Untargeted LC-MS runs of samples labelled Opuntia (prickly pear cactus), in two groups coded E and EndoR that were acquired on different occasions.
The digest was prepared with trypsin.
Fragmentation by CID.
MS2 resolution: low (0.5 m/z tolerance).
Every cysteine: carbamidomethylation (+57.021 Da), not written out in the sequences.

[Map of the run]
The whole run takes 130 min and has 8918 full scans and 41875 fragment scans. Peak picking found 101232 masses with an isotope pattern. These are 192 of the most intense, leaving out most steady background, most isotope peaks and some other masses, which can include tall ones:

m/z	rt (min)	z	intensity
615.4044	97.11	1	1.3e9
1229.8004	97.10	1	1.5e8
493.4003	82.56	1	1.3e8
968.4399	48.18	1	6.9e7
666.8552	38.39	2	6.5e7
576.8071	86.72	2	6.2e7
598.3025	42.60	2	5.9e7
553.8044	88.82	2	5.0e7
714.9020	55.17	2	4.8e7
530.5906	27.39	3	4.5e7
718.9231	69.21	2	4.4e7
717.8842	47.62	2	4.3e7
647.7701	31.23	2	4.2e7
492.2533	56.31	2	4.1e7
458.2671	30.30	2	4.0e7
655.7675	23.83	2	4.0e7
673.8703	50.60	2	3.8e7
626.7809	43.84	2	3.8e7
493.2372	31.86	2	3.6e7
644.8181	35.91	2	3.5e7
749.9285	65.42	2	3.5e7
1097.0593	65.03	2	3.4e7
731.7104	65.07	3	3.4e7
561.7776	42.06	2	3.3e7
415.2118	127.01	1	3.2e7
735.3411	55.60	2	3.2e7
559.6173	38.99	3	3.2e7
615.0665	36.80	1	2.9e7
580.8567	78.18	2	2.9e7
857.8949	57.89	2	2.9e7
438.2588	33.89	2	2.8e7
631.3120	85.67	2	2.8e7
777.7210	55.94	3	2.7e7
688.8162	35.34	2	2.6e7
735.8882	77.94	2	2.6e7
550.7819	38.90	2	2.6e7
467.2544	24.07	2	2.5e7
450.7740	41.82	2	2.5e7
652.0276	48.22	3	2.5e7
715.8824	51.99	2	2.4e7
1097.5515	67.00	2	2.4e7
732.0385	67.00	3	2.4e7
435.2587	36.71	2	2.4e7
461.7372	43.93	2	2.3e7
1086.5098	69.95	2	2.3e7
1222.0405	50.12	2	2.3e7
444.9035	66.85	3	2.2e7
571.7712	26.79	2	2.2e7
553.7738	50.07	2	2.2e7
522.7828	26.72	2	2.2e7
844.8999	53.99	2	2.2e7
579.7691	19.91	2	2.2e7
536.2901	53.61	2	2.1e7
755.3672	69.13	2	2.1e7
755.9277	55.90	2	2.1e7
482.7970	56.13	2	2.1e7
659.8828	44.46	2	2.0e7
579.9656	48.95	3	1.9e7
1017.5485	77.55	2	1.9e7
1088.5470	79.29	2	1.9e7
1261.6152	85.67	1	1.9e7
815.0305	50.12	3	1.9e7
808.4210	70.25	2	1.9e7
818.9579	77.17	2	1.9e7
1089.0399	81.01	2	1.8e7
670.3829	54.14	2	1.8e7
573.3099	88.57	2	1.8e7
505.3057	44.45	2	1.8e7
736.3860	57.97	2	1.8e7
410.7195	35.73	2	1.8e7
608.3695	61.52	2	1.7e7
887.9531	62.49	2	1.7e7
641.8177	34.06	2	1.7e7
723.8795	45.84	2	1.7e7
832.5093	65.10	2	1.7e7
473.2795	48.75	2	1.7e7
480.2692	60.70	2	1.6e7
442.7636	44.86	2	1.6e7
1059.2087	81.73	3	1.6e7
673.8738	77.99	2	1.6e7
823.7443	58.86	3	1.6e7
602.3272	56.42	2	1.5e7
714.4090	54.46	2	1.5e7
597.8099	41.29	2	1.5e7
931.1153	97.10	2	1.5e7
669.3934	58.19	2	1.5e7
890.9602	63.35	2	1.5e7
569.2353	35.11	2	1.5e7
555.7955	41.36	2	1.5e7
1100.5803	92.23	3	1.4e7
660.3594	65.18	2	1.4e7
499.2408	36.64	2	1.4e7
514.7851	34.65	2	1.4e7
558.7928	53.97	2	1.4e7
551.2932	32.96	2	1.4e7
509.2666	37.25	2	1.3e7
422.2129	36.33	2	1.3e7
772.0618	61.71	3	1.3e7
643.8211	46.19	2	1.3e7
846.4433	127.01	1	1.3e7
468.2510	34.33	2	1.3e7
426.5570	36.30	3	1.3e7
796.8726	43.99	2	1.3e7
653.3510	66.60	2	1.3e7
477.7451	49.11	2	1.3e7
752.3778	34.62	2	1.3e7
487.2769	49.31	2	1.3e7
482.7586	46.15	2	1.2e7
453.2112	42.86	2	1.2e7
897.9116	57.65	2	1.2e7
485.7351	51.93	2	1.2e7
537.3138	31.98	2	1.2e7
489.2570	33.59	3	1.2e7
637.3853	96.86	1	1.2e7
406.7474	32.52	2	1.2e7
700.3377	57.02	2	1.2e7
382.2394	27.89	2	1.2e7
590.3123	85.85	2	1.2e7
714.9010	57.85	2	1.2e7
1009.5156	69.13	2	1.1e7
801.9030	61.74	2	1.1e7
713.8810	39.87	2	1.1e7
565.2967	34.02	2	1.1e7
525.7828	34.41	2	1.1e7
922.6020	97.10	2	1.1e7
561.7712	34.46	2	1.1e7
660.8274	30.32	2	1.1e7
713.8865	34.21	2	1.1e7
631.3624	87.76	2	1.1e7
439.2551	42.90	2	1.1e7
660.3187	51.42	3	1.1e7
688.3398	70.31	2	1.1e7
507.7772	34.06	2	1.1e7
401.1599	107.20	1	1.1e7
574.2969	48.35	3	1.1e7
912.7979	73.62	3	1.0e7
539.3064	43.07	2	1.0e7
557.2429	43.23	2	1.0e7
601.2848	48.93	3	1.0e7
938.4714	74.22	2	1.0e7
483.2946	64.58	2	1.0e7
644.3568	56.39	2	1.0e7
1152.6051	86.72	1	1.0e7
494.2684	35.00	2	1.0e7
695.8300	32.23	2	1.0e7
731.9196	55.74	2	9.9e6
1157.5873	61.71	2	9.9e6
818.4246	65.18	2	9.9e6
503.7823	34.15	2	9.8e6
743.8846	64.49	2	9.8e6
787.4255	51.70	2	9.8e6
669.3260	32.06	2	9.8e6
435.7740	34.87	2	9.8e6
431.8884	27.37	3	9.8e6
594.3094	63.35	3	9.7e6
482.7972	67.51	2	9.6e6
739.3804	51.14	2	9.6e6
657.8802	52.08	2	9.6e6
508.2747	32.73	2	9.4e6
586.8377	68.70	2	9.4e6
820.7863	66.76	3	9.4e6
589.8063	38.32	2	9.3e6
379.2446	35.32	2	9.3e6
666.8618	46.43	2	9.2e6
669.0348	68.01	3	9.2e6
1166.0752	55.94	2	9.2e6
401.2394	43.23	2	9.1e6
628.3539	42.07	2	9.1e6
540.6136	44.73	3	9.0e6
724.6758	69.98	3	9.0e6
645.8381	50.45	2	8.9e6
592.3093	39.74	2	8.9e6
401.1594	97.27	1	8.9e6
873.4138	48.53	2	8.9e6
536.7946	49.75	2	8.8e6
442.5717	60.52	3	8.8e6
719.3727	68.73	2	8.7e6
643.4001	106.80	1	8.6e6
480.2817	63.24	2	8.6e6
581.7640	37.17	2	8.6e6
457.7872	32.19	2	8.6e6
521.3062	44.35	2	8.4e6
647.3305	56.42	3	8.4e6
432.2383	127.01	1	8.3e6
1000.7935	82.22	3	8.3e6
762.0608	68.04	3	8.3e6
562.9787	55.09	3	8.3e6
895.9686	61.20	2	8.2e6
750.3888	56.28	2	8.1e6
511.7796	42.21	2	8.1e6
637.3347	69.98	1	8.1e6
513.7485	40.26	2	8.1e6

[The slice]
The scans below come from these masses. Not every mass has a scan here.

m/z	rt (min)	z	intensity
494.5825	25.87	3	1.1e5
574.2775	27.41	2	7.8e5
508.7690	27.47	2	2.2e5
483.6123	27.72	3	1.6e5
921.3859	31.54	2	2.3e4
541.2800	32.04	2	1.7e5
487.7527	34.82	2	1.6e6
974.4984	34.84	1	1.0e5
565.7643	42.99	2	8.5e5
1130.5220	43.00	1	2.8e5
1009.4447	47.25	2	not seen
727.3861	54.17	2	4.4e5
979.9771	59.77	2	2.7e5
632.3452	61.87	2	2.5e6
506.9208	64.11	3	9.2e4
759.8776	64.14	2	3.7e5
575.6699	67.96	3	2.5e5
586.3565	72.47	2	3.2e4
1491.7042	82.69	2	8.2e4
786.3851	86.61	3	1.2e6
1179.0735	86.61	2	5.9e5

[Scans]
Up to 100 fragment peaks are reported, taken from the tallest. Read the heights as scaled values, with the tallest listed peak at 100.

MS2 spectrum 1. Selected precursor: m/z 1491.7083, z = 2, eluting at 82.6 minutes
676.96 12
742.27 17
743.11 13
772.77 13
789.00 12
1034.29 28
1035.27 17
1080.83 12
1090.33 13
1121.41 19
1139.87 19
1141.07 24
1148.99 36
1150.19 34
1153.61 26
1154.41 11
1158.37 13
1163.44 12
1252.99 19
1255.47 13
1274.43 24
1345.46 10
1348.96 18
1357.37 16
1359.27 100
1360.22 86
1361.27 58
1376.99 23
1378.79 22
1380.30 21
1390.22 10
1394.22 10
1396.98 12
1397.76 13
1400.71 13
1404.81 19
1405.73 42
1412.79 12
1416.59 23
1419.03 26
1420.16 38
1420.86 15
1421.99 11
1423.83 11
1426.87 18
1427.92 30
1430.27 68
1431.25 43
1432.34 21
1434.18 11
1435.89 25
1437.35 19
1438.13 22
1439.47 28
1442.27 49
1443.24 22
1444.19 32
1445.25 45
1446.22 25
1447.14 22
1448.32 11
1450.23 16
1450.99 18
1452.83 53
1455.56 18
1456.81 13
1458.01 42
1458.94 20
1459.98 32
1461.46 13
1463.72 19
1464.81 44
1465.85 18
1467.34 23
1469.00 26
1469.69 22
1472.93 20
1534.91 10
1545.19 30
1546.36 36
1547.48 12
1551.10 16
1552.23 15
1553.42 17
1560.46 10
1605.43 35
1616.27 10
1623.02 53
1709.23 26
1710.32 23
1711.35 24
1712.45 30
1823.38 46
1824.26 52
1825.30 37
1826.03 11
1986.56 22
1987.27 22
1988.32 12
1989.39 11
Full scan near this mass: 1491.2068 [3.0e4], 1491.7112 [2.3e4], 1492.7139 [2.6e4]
Annotated peaks: 742.27: y7 | 1158.37: b11 | 1255.47: b12-H2O
Candidate: TAGGPFYITSYDYDAPIDEYGLLSQPK selected as M+1, likely, 65%; or something else, long shot, 35%

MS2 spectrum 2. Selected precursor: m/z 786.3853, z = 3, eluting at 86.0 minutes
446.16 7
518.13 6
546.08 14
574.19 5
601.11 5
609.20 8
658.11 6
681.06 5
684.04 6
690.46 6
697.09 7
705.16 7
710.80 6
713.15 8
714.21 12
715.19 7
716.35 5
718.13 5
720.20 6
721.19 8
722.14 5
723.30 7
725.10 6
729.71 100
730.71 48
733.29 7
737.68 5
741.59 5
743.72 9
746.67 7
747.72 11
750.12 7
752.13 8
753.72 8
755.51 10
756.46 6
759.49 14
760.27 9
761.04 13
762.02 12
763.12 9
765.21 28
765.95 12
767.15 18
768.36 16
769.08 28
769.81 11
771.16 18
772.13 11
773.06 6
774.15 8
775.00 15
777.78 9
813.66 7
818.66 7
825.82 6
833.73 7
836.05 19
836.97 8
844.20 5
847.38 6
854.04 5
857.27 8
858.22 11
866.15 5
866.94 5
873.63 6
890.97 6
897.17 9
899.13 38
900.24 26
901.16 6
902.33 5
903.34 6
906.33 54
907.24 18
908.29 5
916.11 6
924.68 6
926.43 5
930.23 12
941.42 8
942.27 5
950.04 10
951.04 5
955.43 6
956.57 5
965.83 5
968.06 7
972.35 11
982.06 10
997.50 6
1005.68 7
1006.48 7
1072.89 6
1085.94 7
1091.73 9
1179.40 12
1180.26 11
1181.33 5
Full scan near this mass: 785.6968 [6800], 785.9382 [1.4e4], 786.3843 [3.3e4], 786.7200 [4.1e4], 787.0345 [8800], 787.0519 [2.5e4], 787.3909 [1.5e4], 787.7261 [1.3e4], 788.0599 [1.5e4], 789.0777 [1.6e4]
Annotated peaks: 446.16: y4 | 836.05: y8 | 729.71: y13++ | 858.22: y16++ +GAQ | 906.33: y17++ +P | 546.08: b4 | 771.16: b7 +PGA | 899.13: b8 +Q | 761.04: b13++ | 1091.73: b20++ | 772.13: b7 isotope | 836.97: y8 isotope | 900.24: b8 isotope
Candidate: LVWFPGAQPPEWLDGSMVGDR, very likely, 90%

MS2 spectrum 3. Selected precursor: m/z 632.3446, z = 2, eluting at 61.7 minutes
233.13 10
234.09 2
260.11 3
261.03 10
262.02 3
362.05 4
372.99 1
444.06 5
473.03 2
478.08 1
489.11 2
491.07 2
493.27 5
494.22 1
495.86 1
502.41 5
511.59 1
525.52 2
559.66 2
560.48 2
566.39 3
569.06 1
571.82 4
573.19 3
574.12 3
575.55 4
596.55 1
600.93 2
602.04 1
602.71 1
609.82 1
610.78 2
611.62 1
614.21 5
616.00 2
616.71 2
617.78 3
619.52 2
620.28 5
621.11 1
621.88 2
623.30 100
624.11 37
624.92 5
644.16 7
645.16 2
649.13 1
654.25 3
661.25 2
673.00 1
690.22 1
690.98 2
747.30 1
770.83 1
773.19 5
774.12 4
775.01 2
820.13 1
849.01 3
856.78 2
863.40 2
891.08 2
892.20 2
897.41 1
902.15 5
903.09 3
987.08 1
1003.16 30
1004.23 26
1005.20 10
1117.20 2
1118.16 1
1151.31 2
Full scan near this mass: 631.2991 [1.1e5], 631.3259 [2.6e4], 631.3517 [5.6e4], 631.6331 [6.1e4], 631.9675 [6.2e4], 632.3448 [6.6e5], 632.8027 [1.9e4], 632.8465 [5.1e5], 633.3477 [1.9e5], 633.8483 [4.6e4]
Annotated peaks: 260.11: y2 +LK | 444.06: y4 +AL | 573.19: y5 +E | 644.16: y6 +A | 773.19: y7 +E | 902.15: y8 +E | 1003.16: y9 +T | 575.55: y10++ +F | 261.03: b2 +IF | 362.05: b3 +T | 491.07: b4 +E | 233.13: a2 | 623.30: precursor-H2O++ | 645.16: y6 isotope | 903.09: y8 isotope
Candidate: IFTEEAEALLK, near certain, 99%

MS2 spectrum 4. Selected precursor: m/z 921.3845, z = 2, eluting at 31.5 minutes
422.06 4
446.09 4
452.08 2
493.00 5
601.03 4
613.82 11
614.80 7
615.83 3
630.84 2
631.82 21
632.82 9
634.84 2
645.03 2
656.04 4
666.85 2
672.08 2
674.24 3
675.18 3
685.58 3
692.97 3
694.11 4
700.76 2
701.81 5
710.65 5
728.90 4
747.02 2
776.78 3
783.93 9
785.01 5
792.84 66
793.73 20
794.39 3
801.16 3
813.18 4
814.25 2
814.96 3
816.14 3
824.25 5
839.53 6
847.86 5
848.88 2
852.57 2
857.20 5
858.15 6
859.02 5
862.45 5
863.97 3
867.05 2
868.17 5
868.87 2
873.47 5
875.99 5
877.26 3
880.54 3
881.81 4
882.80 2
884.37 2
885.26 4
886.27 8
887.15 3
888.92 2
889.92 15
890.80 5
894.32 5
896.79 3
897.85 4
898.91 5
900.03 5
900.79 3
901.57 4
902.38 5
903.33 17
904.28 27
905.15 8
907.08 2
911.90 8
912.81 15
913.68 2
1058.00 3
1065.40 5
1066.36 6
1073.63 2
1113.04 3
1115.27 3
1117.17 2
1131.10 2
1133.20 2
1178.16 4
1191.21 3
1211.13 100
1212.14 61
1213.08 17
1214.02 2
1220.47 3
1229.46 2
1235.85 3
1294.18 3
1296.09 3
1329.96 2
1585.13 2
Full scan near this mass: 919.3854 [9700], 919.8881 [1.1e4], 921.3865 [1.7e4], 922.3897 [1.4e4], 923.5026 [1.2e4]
Annotated peaks: 422.06: y3 +CSR | 493.00: y4 +A | 656.04: y5 +Y | 792.84: y14++ | 858.15: b8 | 783.93: y6 or y14-H2O++
Candidate: QEPGTSEEAEQYACSR, very likely, 90%

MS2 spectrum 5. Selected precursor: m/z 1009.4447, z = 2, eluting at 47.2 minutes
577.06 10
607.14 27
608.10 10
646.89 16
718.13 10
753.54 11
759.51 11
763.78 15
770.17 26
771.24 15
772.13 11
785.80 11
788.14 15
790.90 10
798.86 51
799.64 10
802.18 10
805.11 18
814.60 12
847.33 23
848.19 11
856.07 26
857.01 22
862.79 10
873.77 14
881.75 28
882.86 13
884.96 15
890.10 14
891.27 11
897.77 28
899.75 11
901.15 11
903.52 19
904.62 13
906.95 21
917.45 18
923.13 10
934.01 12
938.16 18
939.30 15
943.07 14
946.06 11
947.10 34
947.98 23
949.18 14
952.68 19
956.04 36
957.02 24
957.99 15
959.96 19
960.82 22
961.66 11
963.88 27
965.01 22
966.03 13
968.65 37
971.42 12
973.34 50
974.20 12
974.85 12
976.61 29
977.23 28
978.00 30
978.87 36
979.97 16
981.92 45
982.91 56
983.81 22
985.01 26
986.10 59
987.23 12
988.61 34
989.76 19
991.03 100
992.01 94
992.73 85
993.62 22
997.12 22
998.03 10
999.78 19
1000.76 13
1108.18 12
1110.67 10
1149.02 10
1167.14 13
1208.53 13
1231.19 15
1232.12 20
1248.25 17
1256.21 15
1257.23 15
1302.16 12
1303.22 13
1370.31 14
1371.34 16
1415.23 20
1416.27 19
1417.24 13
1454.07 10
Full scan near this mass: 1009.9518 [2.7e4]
Annotated peaks: 607.14: y5 | 770.17: y6 +Y | 608.10: y5 isotope | 771.24: y6 isotope
Candidate: LAEECLASM(+15.99)NLYSDETR, long shot, 35%; or something else, likely, 65%

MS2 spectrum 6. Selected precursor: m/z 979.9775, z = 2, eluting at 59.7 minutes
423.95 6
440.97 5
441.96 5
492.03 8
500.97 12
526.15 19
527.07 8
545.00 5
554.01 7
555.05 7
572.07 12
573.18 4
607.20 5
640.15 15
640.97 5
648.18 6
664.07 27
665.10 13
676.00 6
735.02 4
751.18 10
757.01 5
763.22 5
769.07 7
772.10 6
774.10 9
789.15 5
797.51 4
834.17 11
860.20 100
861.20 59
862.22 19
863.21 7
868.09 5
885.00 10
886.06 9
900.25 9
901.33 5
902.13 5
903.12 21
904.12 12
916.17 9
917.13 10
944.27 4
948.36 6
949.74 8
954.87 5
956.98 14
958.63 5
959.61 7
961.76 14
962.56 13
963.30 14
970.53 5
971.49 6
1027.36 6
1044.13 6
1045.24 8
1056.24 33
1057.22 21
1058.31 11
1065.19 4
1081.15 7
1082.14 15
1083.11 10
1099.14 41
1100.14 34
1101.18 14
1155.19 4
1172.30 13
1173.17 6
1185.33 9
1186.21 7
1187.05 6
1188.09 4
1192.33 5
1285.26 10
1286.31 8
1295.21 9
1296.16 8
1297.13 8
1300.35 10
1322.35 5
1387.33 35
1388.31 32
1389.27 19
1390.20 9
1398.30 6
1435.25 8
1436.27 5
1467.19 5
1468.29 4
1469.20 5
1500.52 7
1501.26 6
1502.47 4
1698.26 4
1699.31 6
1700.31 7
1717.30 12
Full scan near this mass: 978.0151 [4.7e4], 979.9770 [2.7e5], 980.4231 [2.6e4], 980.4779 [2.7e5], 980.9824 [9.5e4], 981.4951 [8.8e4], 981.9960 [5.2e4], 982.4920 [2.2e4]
Annotated peaks: 492.03: y4 | 607.20: y5 +D | 664.07: y6 +G | 763.22: y7 +V | 860.20: y8 +P | 1056.24: y10 +PV | 1185.33: y11 +E | 1300.35: y12 +D | 1387.33: y13 +S | 1500.52: y14 +I | 751.18: y14++ | 572.07: b6 | 774.10: b8 +SD | 903.12: b9 +E | 1099.14: b11 +PV | 440.97: b5-H2O | 554.01: b6-H2O | 757.01: b8-NH3 | 1081.15: b11-H2O | 1082.14: b11-NH3 | 573.18: b6 isotope | 665.10: y6 isotope | 861.20: y8 isotope | 904.12: b9 isotope | 1057.22: y10 isotope | 1083.11: b11-NH3 isotope | 1100.14: b11 isotope | 1186.21: y11 isotope | 1388.31: y13 isotope
Candidate: SANDAISDEPVPVGDGFIR, near certain, 99%

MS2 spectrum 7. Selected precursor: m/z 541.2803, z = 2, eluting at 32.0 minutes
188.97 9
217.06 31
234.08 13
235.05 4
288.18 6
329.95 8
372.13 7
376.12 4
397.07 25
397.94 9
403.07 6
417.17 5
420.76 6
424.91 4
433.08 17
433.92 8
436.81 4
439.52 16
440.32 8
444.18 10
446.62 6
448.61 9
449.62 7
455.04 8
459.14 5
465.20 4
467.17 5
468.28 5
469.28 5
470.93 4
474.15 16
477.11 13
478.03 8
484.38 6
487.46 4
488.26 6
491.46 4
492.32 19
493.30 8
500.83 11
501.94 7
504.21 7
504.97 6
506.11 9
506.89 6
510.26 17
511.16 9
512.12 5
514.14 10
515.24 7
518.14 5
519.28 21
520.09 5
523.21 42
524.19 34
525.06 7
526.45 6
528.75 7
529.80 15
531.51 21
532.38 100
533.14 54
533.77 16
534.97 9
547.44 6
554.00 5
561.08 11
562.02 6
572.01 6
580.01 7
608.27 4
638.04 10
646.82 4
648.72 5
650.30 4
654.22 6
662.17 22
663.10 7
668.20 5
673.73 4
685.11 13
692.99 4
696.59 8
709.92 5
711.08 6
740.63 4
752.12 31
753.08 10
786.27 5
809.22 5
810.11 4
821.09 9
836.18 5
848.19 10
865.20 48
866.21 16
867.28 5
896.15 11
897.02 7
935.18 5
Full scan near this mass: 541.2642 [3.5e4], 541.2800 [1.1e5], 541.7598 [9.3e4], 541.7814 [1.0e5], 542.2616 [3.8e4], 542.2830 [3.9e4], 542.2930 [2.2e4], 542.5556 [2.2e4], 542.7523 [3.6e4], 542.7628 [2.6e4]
Annotated peaks: 234.08: y2 +SK | 397.07: y3 +Y | 510.26: y4 +I | 638.04: y5 +Q | 752.12: y6 +N | 865.20: y7 +L | 433.08: y7++ | 217.06: b2 +SE | 329.95: b3 +L | 444.18: b4 +N | 572.01: b5 +Q | 685.11: b6 +I | 848.19: b7 +Y | 668.20: b6-NH3 | 188.97: a2 | 532.38: precursor-H2O++ | 397.94: y3 isotope | 753.08: y6 isotope | 866.21: y7 isotope
Candidate: SELNQIYSK, near certain, 99%

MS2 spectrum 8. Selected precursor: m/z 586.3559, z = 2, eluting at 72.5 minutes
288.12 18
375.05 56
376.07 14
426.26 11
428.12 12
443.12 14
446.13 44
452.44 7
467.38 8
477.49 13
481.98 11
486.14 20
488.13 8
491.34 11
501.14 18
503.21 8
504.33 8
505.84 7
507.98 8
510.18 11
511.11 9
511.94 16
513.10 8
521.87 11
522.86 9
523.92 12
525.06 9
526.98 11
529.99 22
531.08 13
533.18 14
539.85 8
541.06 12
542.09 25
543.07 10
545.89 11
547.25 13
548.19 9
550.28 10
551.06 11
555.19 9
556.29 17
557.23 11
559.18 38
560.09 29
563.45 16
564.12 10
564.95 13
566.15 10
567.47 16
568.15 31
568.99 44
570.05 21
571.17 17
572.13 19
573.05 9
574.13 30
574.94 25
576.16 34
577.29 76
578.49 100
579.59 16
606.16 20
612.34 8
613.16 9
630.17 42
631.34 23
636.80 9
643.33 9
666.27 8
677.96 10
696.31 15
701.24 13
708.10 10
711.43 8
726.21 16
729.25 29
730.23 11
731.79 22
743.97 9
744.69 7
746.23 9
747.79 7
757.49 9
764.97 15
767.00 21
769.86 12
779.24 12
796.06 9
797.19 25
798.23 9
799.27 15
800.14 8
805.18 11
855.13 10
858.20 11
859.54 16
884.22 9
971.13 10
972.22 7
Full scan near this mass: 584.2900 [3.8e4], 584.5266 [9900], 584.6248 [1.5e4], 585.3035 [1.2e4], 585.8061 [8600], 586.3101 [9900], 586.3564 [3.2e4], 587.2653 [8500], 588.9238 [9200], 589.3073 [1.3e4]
Annotated peaks: 288.12: y2 +LR | 375.05: y3 +S | 446.13: y4 +A | 559.18: y5 +L | 630.17: y6 +A | 729.25: y7 +V | 443.12: b4 | 542.09: b5 +V | 613.16: b6 +A | 726.21: b7 +L | 428.12: y4-H2O | 612.34: y6-H2O | 779.24: b8-H2O | 577.29: precursor-H2O++ | 376.07: y3 isotope | 543.07: b5 isotope | 730.23: y7 isotope
Candidate: LSLEVALASLR, near certain, 99%

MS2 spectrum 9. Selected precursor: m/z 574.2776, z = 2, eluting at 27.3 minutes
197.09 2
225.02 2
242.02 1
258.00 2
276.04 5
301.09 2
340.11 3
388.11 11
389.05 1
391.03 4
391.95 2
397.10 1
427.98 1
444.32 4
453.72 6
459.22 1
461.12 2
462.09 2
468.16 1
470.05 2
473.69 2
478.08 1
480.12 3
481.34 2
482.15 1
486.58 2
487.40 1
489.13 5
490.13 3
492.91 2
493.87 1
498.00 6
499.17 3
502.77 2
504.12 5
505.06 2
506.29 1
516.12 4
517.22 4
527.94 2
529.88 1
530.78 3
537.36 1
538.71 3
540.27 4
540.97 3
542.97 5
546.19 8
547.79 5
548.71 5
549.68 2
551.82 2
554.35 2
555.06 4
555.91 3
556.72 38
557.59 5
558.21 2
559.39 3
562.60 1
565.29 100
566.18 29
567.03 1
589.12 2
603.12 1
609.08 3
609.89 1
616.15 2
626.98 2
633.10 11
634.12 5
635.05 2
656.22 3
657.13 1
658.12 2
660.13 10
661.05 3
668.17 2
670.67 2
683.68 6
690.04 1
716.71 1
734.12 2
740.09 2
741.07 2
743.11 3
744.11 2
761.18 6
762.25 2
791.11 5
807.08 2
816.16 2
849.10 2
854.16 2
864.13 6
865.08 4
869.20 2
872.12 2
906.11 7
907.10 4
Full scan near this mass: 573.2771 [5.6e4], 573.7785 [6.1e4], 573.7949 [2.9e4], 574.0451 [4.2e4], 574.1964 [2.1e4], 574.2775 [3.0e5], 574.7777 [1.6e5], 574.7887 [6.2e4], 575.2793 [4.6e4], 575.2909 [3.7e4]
Annotated peaks: 276.04: y2 +EK | 391.03: y3 +D | 504.12: y4 +L | 633.10: y5 +E | 734.12: y6 +T | 791.11: y7 +G | 340.11: b3-NH3 | 498.00: b5-NH3 | 740.09: b7-NH3 | 565.29: precursor-H2O++ | 499.17: b5-NH3 isotope | 505.06: y4 isotope | 634.12: y5 isotope | 741.07: b7-NH3 isotope
Candidate: QIDGTELDEK, near certain, 99%

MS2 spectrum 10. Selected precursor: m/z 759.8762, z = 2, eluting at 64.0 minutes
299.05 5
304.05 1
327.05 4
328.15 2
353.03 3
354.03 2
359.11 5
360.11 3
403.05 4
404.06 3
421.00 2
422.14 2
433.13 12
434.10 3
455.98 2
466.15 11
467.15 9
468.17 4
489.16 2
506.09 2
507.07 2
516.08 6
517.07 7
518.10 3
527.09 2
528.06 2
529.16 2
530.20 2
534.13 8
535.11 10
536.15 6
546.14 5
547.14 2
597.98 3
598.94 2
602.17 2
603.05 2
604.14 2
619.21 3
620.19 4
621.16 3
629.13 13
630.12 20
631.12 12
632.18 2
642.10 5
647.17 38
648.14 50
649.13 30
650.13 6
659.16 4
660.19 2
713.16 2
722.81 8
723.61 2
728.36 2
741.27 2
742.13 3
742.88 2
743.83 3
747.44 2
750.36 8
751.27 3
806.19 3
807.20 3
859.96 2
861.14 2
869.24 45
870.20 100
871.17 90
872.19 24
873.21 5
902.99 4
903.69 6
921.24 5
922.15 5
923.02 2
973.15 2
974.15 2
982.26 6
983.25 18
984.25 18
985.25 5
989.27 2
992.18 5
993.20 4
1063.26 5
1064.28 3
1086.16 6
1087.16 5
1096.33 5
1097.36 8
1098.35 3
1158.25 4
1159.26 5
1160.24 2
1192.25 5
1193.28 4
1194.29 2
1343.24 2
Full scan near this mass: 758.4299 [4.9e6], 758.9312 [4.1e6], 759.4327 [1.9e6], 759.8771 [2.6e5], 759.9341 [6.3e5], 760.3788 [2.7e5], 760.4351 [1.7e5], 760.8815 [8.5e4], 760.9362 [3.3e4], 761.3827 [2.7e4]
Annotated peaks: 433.13: y4 | 327.05: b2 +YY | 527.09: b4 +EA | 299.05: a2 | 434.10: y4 isotope
Candidate: YYEAADFILSQAK, very likely, 90%

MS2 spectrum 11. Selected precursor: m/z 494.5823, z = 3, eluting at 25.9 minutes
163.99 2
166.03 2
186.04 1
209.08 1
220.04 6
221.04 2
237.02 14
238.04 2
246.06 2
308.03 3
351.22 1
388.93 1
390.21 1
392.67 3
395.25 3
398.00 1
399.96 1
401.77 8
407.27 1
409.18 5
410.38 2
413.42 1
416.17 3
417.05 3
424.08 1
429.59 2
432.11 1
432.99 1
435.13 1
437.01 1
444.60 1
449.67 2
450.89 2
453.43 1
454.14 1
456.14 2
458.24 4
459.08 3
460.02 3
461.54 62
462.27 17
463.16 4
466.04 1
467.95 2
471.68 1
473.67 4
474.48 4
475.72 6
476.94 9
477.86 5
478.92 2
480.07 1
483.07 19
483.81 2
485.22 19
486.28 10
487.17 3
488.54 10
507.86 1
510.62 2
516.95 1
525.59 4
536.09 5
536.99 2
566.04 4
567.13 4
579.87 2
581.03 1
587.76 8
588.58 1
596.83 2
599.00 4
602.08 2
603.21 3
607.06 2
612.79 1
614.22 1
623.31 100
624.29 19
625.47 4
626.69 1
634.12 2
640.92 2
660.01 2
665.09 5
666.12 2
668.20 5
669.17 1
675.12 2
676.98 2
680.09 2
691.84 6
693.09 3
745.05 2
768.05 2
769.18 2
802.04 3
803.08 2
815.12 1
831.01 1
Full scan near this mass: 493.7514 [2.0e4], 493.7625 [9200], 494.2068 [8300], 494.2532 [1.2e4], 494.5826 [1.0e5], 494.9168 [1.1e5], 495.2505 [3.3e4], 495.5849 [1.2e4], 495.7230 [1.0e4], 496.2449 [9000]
Annotated peaks: 536.09: y5 | 665.09: y6 +E | 401.77: y7++ +H | 458.24: y8++ +L | 587.76: y10++ +CV | 623.31: y11++ +A | 691.84: y12++ +H | 461.54: y12+++ | 237.02: b2 +VH | 308.03: b3 +A | 567.13: b5 +CV | 680.09: b6 +L | 409.18: b7++ +H | 473.67: b8++ +E | 668.20: b12++ | 488.54: precursor-H2O+++ | 536.99: y5 isotope | 666.12: y6 isotope
Candidate: VHACVLHEGQFGK, near certain, 99%

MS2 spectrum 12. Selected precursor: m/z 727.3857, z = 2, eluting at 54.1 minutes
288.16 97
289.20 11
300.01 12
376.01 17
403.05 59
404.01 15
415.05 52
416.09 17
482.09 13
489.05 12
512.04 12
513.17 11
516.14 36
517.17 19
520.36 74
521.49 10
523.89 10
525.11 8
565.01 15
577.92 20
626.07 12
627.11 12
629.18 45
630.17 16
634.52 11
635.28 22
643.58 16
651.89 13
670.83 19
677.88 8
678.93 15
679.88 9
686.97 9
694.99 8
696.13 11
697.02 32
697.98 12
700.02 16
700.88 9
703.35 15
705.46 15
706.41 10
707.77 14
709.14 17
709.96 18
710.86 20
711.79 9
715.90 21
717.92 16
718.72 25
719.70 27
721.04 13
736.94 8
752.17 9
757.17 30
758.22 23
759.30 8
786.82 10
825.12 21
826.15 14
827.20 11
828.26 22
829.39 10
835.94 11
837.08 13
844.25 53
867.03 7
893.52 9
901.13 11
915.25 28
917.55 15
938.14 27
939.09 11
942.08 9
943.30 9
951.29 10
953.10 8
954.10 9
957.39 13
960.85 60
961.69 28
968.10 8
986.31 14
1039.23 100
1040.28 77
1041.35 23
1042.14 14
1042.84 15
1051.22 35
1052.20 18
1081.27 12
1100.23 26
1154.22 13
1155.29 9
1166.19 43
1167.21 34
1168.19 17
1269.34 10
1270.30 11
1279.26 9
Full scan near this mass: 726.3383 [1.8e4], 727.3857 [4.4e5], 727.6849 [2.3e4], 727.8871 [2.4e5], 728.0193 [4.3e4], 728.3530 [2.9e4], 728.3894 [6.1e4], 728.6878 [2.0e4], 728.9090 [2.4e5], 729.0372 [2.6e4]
Annotated peaks: 288.16: y2 +IR | 403.05: y3 +D | 516.14: y4 +L | 629.18: y5 +L | 757.17: y6 +Q | 828.26: y7 +A | 1039.23: y9 +PN | 520.36: y9++ | 1154.22: y10 +D | 1269.34: y11 +D | 635.28: y11++ | 670.83: y12++ +A | 300.01: b3 +LAD | 415.05: b4 +D | 512.04: b5 +P | 626.07: b6 +N | 697.02: b7 +A | 825.12: b8 +Q | 938.14: b9 +L | 1051.22: b10 +L | 1166.19: b11 +D | 404.01: y3 isotope | 416.09: b4 isotope | 630.17: y5 isotope | 697.98: b7 isotope | 826.15: b8 isotope | 829.39: y7 isotope | 939.09: b9 isotope | 1040.28: y9 isotope | 1052.20: b10 isotope | 1155.29: y10 isotope | 1167.21: b11 isotope
Candidate: LADDPNAQLLDIR, near certain, 99%

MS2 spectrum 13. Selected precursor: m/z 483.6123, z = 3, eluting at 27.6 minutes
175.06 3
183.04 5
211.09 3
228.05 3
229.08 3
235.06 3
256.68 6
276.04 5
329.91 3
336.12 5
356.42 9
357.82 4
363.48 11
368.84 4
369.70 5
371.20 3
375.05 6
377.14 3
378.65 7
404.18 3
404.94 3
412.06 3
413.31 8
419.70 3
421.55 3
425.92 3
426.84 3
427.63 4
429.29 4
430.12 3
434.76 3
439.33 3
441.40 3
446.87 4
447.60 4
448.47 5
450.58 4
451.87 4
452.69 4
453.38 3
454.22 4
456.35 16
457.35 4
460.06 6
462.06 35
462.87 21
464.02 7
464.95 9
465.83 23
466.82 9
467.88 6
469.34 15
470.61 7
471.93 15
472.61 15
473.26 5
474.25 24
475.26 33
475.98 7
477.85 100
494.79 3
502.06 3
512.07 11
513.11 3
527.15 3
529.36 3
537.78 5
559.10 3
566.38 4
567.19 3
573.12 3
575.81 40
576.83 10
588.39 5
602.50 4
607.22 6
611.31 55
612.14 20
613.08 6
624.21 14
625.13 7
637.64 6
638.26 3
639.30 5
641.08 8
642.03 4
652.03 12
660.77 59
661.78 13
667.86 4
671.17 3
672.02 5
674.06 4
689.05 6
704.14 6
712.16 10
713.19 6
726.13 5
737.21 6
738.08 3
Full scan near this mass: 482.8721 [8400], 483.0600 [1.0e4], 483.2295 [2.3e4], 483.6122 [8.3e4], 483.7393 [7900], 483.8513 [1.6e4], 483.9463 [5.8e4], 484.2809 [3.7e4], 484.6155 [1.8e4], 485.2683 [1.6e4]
Annotated peaks: 375.05: y3 +TVR | 512.07: y4 +H | 641.08: y5 +E | 712.16: y6 +A | 356.42: y6++ | 575.81: y10++ | 611.31: y11++ +A | 660.77: y12++ +V | 228.05: b2 +KV | 624.21: b6 | 737.21: b7 +I | 469.34: b9++ +AE | 477.85: precursor-H2O+++ | 513.11: y4 isotope | 625.13: b6 isotope | 642.03: y5 isotope | 738.08: b7 isotope
Candidate: KVAPEVIAEHTVR, near certain, 99%

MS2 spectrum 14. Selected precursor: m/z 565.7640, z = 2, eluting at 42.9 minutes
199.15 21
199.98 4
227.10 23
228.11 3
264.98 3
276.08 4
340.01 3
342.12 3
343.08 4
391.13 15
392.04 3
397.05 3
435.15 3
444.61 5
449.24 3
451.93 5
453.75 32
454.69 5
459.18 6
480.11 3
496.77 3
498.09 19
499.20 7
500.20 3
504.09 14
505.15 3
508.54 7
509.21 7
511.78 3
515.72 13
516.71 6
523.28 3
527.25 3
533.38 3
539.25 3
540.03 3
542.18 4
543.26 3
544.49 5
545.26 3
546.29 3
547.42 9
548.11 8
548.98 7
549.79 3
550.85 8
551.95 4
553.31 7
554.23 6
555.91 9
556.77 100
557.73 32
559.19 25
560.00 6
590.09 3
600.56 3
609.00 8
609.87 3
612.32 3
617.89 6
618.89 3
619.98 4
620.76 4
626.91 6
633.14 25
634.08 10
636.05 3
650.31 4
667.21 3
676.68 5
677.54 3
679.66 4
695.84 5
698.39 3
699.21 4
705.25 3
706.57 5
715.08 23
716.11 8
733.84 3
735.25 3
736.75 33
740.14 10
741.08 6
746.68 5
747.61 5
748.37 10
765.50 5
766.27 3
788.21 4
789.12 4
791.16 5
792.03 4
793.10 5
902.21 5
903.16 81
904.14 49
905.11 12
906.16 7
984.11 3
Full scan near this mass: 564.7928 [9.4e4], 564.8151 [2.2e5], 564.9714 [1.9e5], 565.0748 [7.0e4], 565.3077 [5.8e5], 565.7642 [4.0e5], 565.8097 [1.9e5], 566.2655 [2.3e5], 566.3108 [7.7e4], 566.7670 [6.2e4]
Compared with scan 9, the neutral mass is about 17.03 Da lighter. Recurring here: scan 9's y2, y3, y4, y5 and y7.
Annotated peaks: 276.08: y2 +EK | 391.13: y3 +D | 504.09: y4 +L | 633.14: y5 +E | 791.16: y7 +GT | 453.75: y8++ +D | 340.01: b3 +(-17.03)-QID | 397.05: b4 +G | 498.09: b5 +T | 740.14: b7 +EL | 480.11: b5-H2O | 556.77: precursor-H2O++ | 392.04: y3 isotope | 499.20: b5 isotope | 505.15: y4 isotope | 634.08: y5 isotope | 741.08: b7 isotope
Candidate: (-17.03)-QIDGTELDEK, near certain, 99%

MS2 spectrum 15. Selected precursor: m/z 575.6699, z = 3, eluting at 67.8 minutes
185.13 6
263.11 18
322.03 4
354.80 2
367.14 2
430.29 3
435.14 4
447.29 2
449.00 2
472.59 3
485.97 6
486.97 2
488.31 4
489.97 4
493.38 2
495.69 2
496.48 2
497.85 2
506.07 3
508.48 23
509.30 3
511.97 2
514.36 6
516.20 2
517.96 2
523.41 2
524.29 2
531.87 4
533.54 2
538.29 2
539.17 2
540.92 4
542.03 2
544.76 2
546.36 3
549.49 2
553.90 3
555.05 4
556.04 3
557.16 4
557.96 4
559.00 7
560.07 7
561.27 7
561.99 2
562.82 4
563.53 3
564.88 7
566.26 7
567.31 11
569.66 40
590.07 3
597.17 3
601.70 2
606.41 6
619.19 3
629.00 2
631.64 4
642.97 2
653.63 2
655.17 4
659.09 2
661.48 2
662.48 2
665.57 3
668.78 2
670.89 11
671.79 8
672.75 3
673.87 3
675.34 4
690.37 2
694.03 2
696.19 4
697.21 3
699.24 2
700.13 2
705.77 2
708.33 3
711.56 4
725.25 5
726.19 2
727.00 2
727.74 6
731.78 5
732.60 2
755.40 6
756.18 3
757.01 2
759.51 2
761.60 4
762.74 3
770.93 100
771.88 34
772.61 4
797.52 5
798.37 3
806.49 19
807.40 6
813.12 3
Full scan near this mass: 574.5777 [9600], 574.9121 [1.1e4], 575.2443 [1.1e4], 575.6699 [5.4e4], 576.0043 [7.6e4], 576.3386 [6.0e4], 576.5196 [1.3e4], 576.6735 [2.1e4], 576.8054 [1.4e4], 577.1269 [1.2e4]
Annotated peaks: 670.89: y11++ | 770.93: y13++ +SL | 806.49: y14++ +A | 185.13: b2 +IA | 755.40: b7 | 508.48: y13-H2O+++ | 569.66: precursor-H2O+++
Candidate: IASLEQIYLHSLPIK, near certain, 99%

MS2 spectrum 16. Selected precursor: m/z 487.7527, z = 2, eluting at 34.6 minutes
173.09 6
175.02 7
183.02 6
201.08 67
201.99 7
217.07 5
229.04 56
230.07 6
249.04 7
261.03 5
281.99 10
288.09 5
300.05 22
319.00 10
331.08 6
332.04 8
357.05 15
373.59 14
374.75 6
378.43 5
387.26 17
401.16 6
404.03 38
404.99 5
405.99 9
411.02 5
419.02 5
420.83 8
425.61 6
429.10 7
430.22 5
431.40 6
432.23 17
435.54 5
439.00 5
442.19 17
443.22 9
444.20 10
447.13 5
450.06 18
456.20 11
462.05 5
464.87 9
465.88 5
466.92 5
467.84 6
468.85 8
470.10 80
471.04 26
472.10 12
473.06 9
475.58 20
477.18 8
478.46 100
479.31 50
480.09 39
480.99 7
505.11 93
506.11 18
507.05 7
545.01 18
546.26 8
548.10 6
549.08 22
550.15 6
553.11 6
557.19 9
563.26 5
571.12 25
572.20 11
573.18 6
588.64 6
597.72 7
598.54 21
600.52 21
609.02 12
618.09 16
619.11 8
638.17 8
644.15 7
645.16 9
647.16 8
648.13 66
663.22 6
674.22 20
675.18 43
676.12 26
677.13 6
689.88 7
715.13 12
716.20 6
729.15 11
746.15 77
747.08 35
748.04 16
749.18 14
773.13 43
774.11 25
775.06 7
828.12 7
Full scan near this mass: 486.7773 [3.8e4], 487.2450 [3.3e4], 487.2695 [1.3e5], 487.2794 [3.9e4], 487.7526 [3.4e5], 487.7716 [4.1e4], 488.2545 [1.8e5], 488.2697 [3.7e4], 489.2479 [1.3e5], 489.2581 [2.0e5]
Annotated peaks: 404.03: y3 +PCK | 505.11: y4 +T | 618.09: y5 +L | 675.18: y6 +G | 746.15: y7 +A | 373.59: y7++ | 229.04: b2 +DI | 300.05: b3 +A | 357.05: b4 +G | 470.10: b5 +L | 571.12: b6 +T | 281.99: b3-H2O | 553.11: b6-H2O | 201.08: a2 | 478.46: precursor-H2O++ | 404.99: y3 isotope | 471.04: b5 isotope | 506.11: y4 isotope | 572.20: b6 isotope | 619.11: y5 isotope | 747.08: y7 isotope
Candidate: DIAGLTPCK, near certain, 99%

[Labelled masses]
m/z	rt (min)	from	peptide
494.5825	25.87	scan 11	VHACVLHEGQFGK
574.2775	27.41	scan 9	QIDGTELDEK
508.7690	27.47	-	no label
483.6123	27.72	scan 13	KVAPEVIAEHTVR
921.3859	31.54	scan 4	QEPGTSEEAEQYACSR
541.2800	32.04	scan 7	SELNQIYSK
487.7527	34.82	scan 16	DIAGLTPCK
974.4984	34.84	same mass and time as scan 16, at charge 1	DIAGLTPCK
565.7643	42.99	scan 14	(-17.03)-QIDGTELDEK
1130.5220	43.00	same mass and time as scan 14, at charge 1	(-17.03)-QIDGTELDEK
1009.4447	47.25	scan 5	LAEECLASM(+15.99)NLYSDETR (only a guess)
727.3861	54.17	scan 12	LADDPNAQLLDIR
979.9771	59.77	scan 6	SANDAISDEPVPVGDGFIR
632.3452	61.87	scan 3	IFTEEAEALLK
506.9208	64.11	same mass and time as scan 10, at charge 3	YYEAADFILSQAK
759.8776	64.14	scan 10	YYEAADFILSQAK
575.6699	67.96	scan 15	IASLEQIYLHSLPIK
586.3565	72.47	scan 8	LSLEVALASLR
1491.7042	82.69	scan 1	TAGGPFYITSYDYDAPIDEYGLLSQPK selected as M+1 (uncertain)
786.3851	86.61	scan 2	LVWFPGAQPPEWLDGSMVGDR
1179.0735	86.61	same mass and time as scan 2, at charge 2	LVWFPGAQPPEWLDGSMVGDR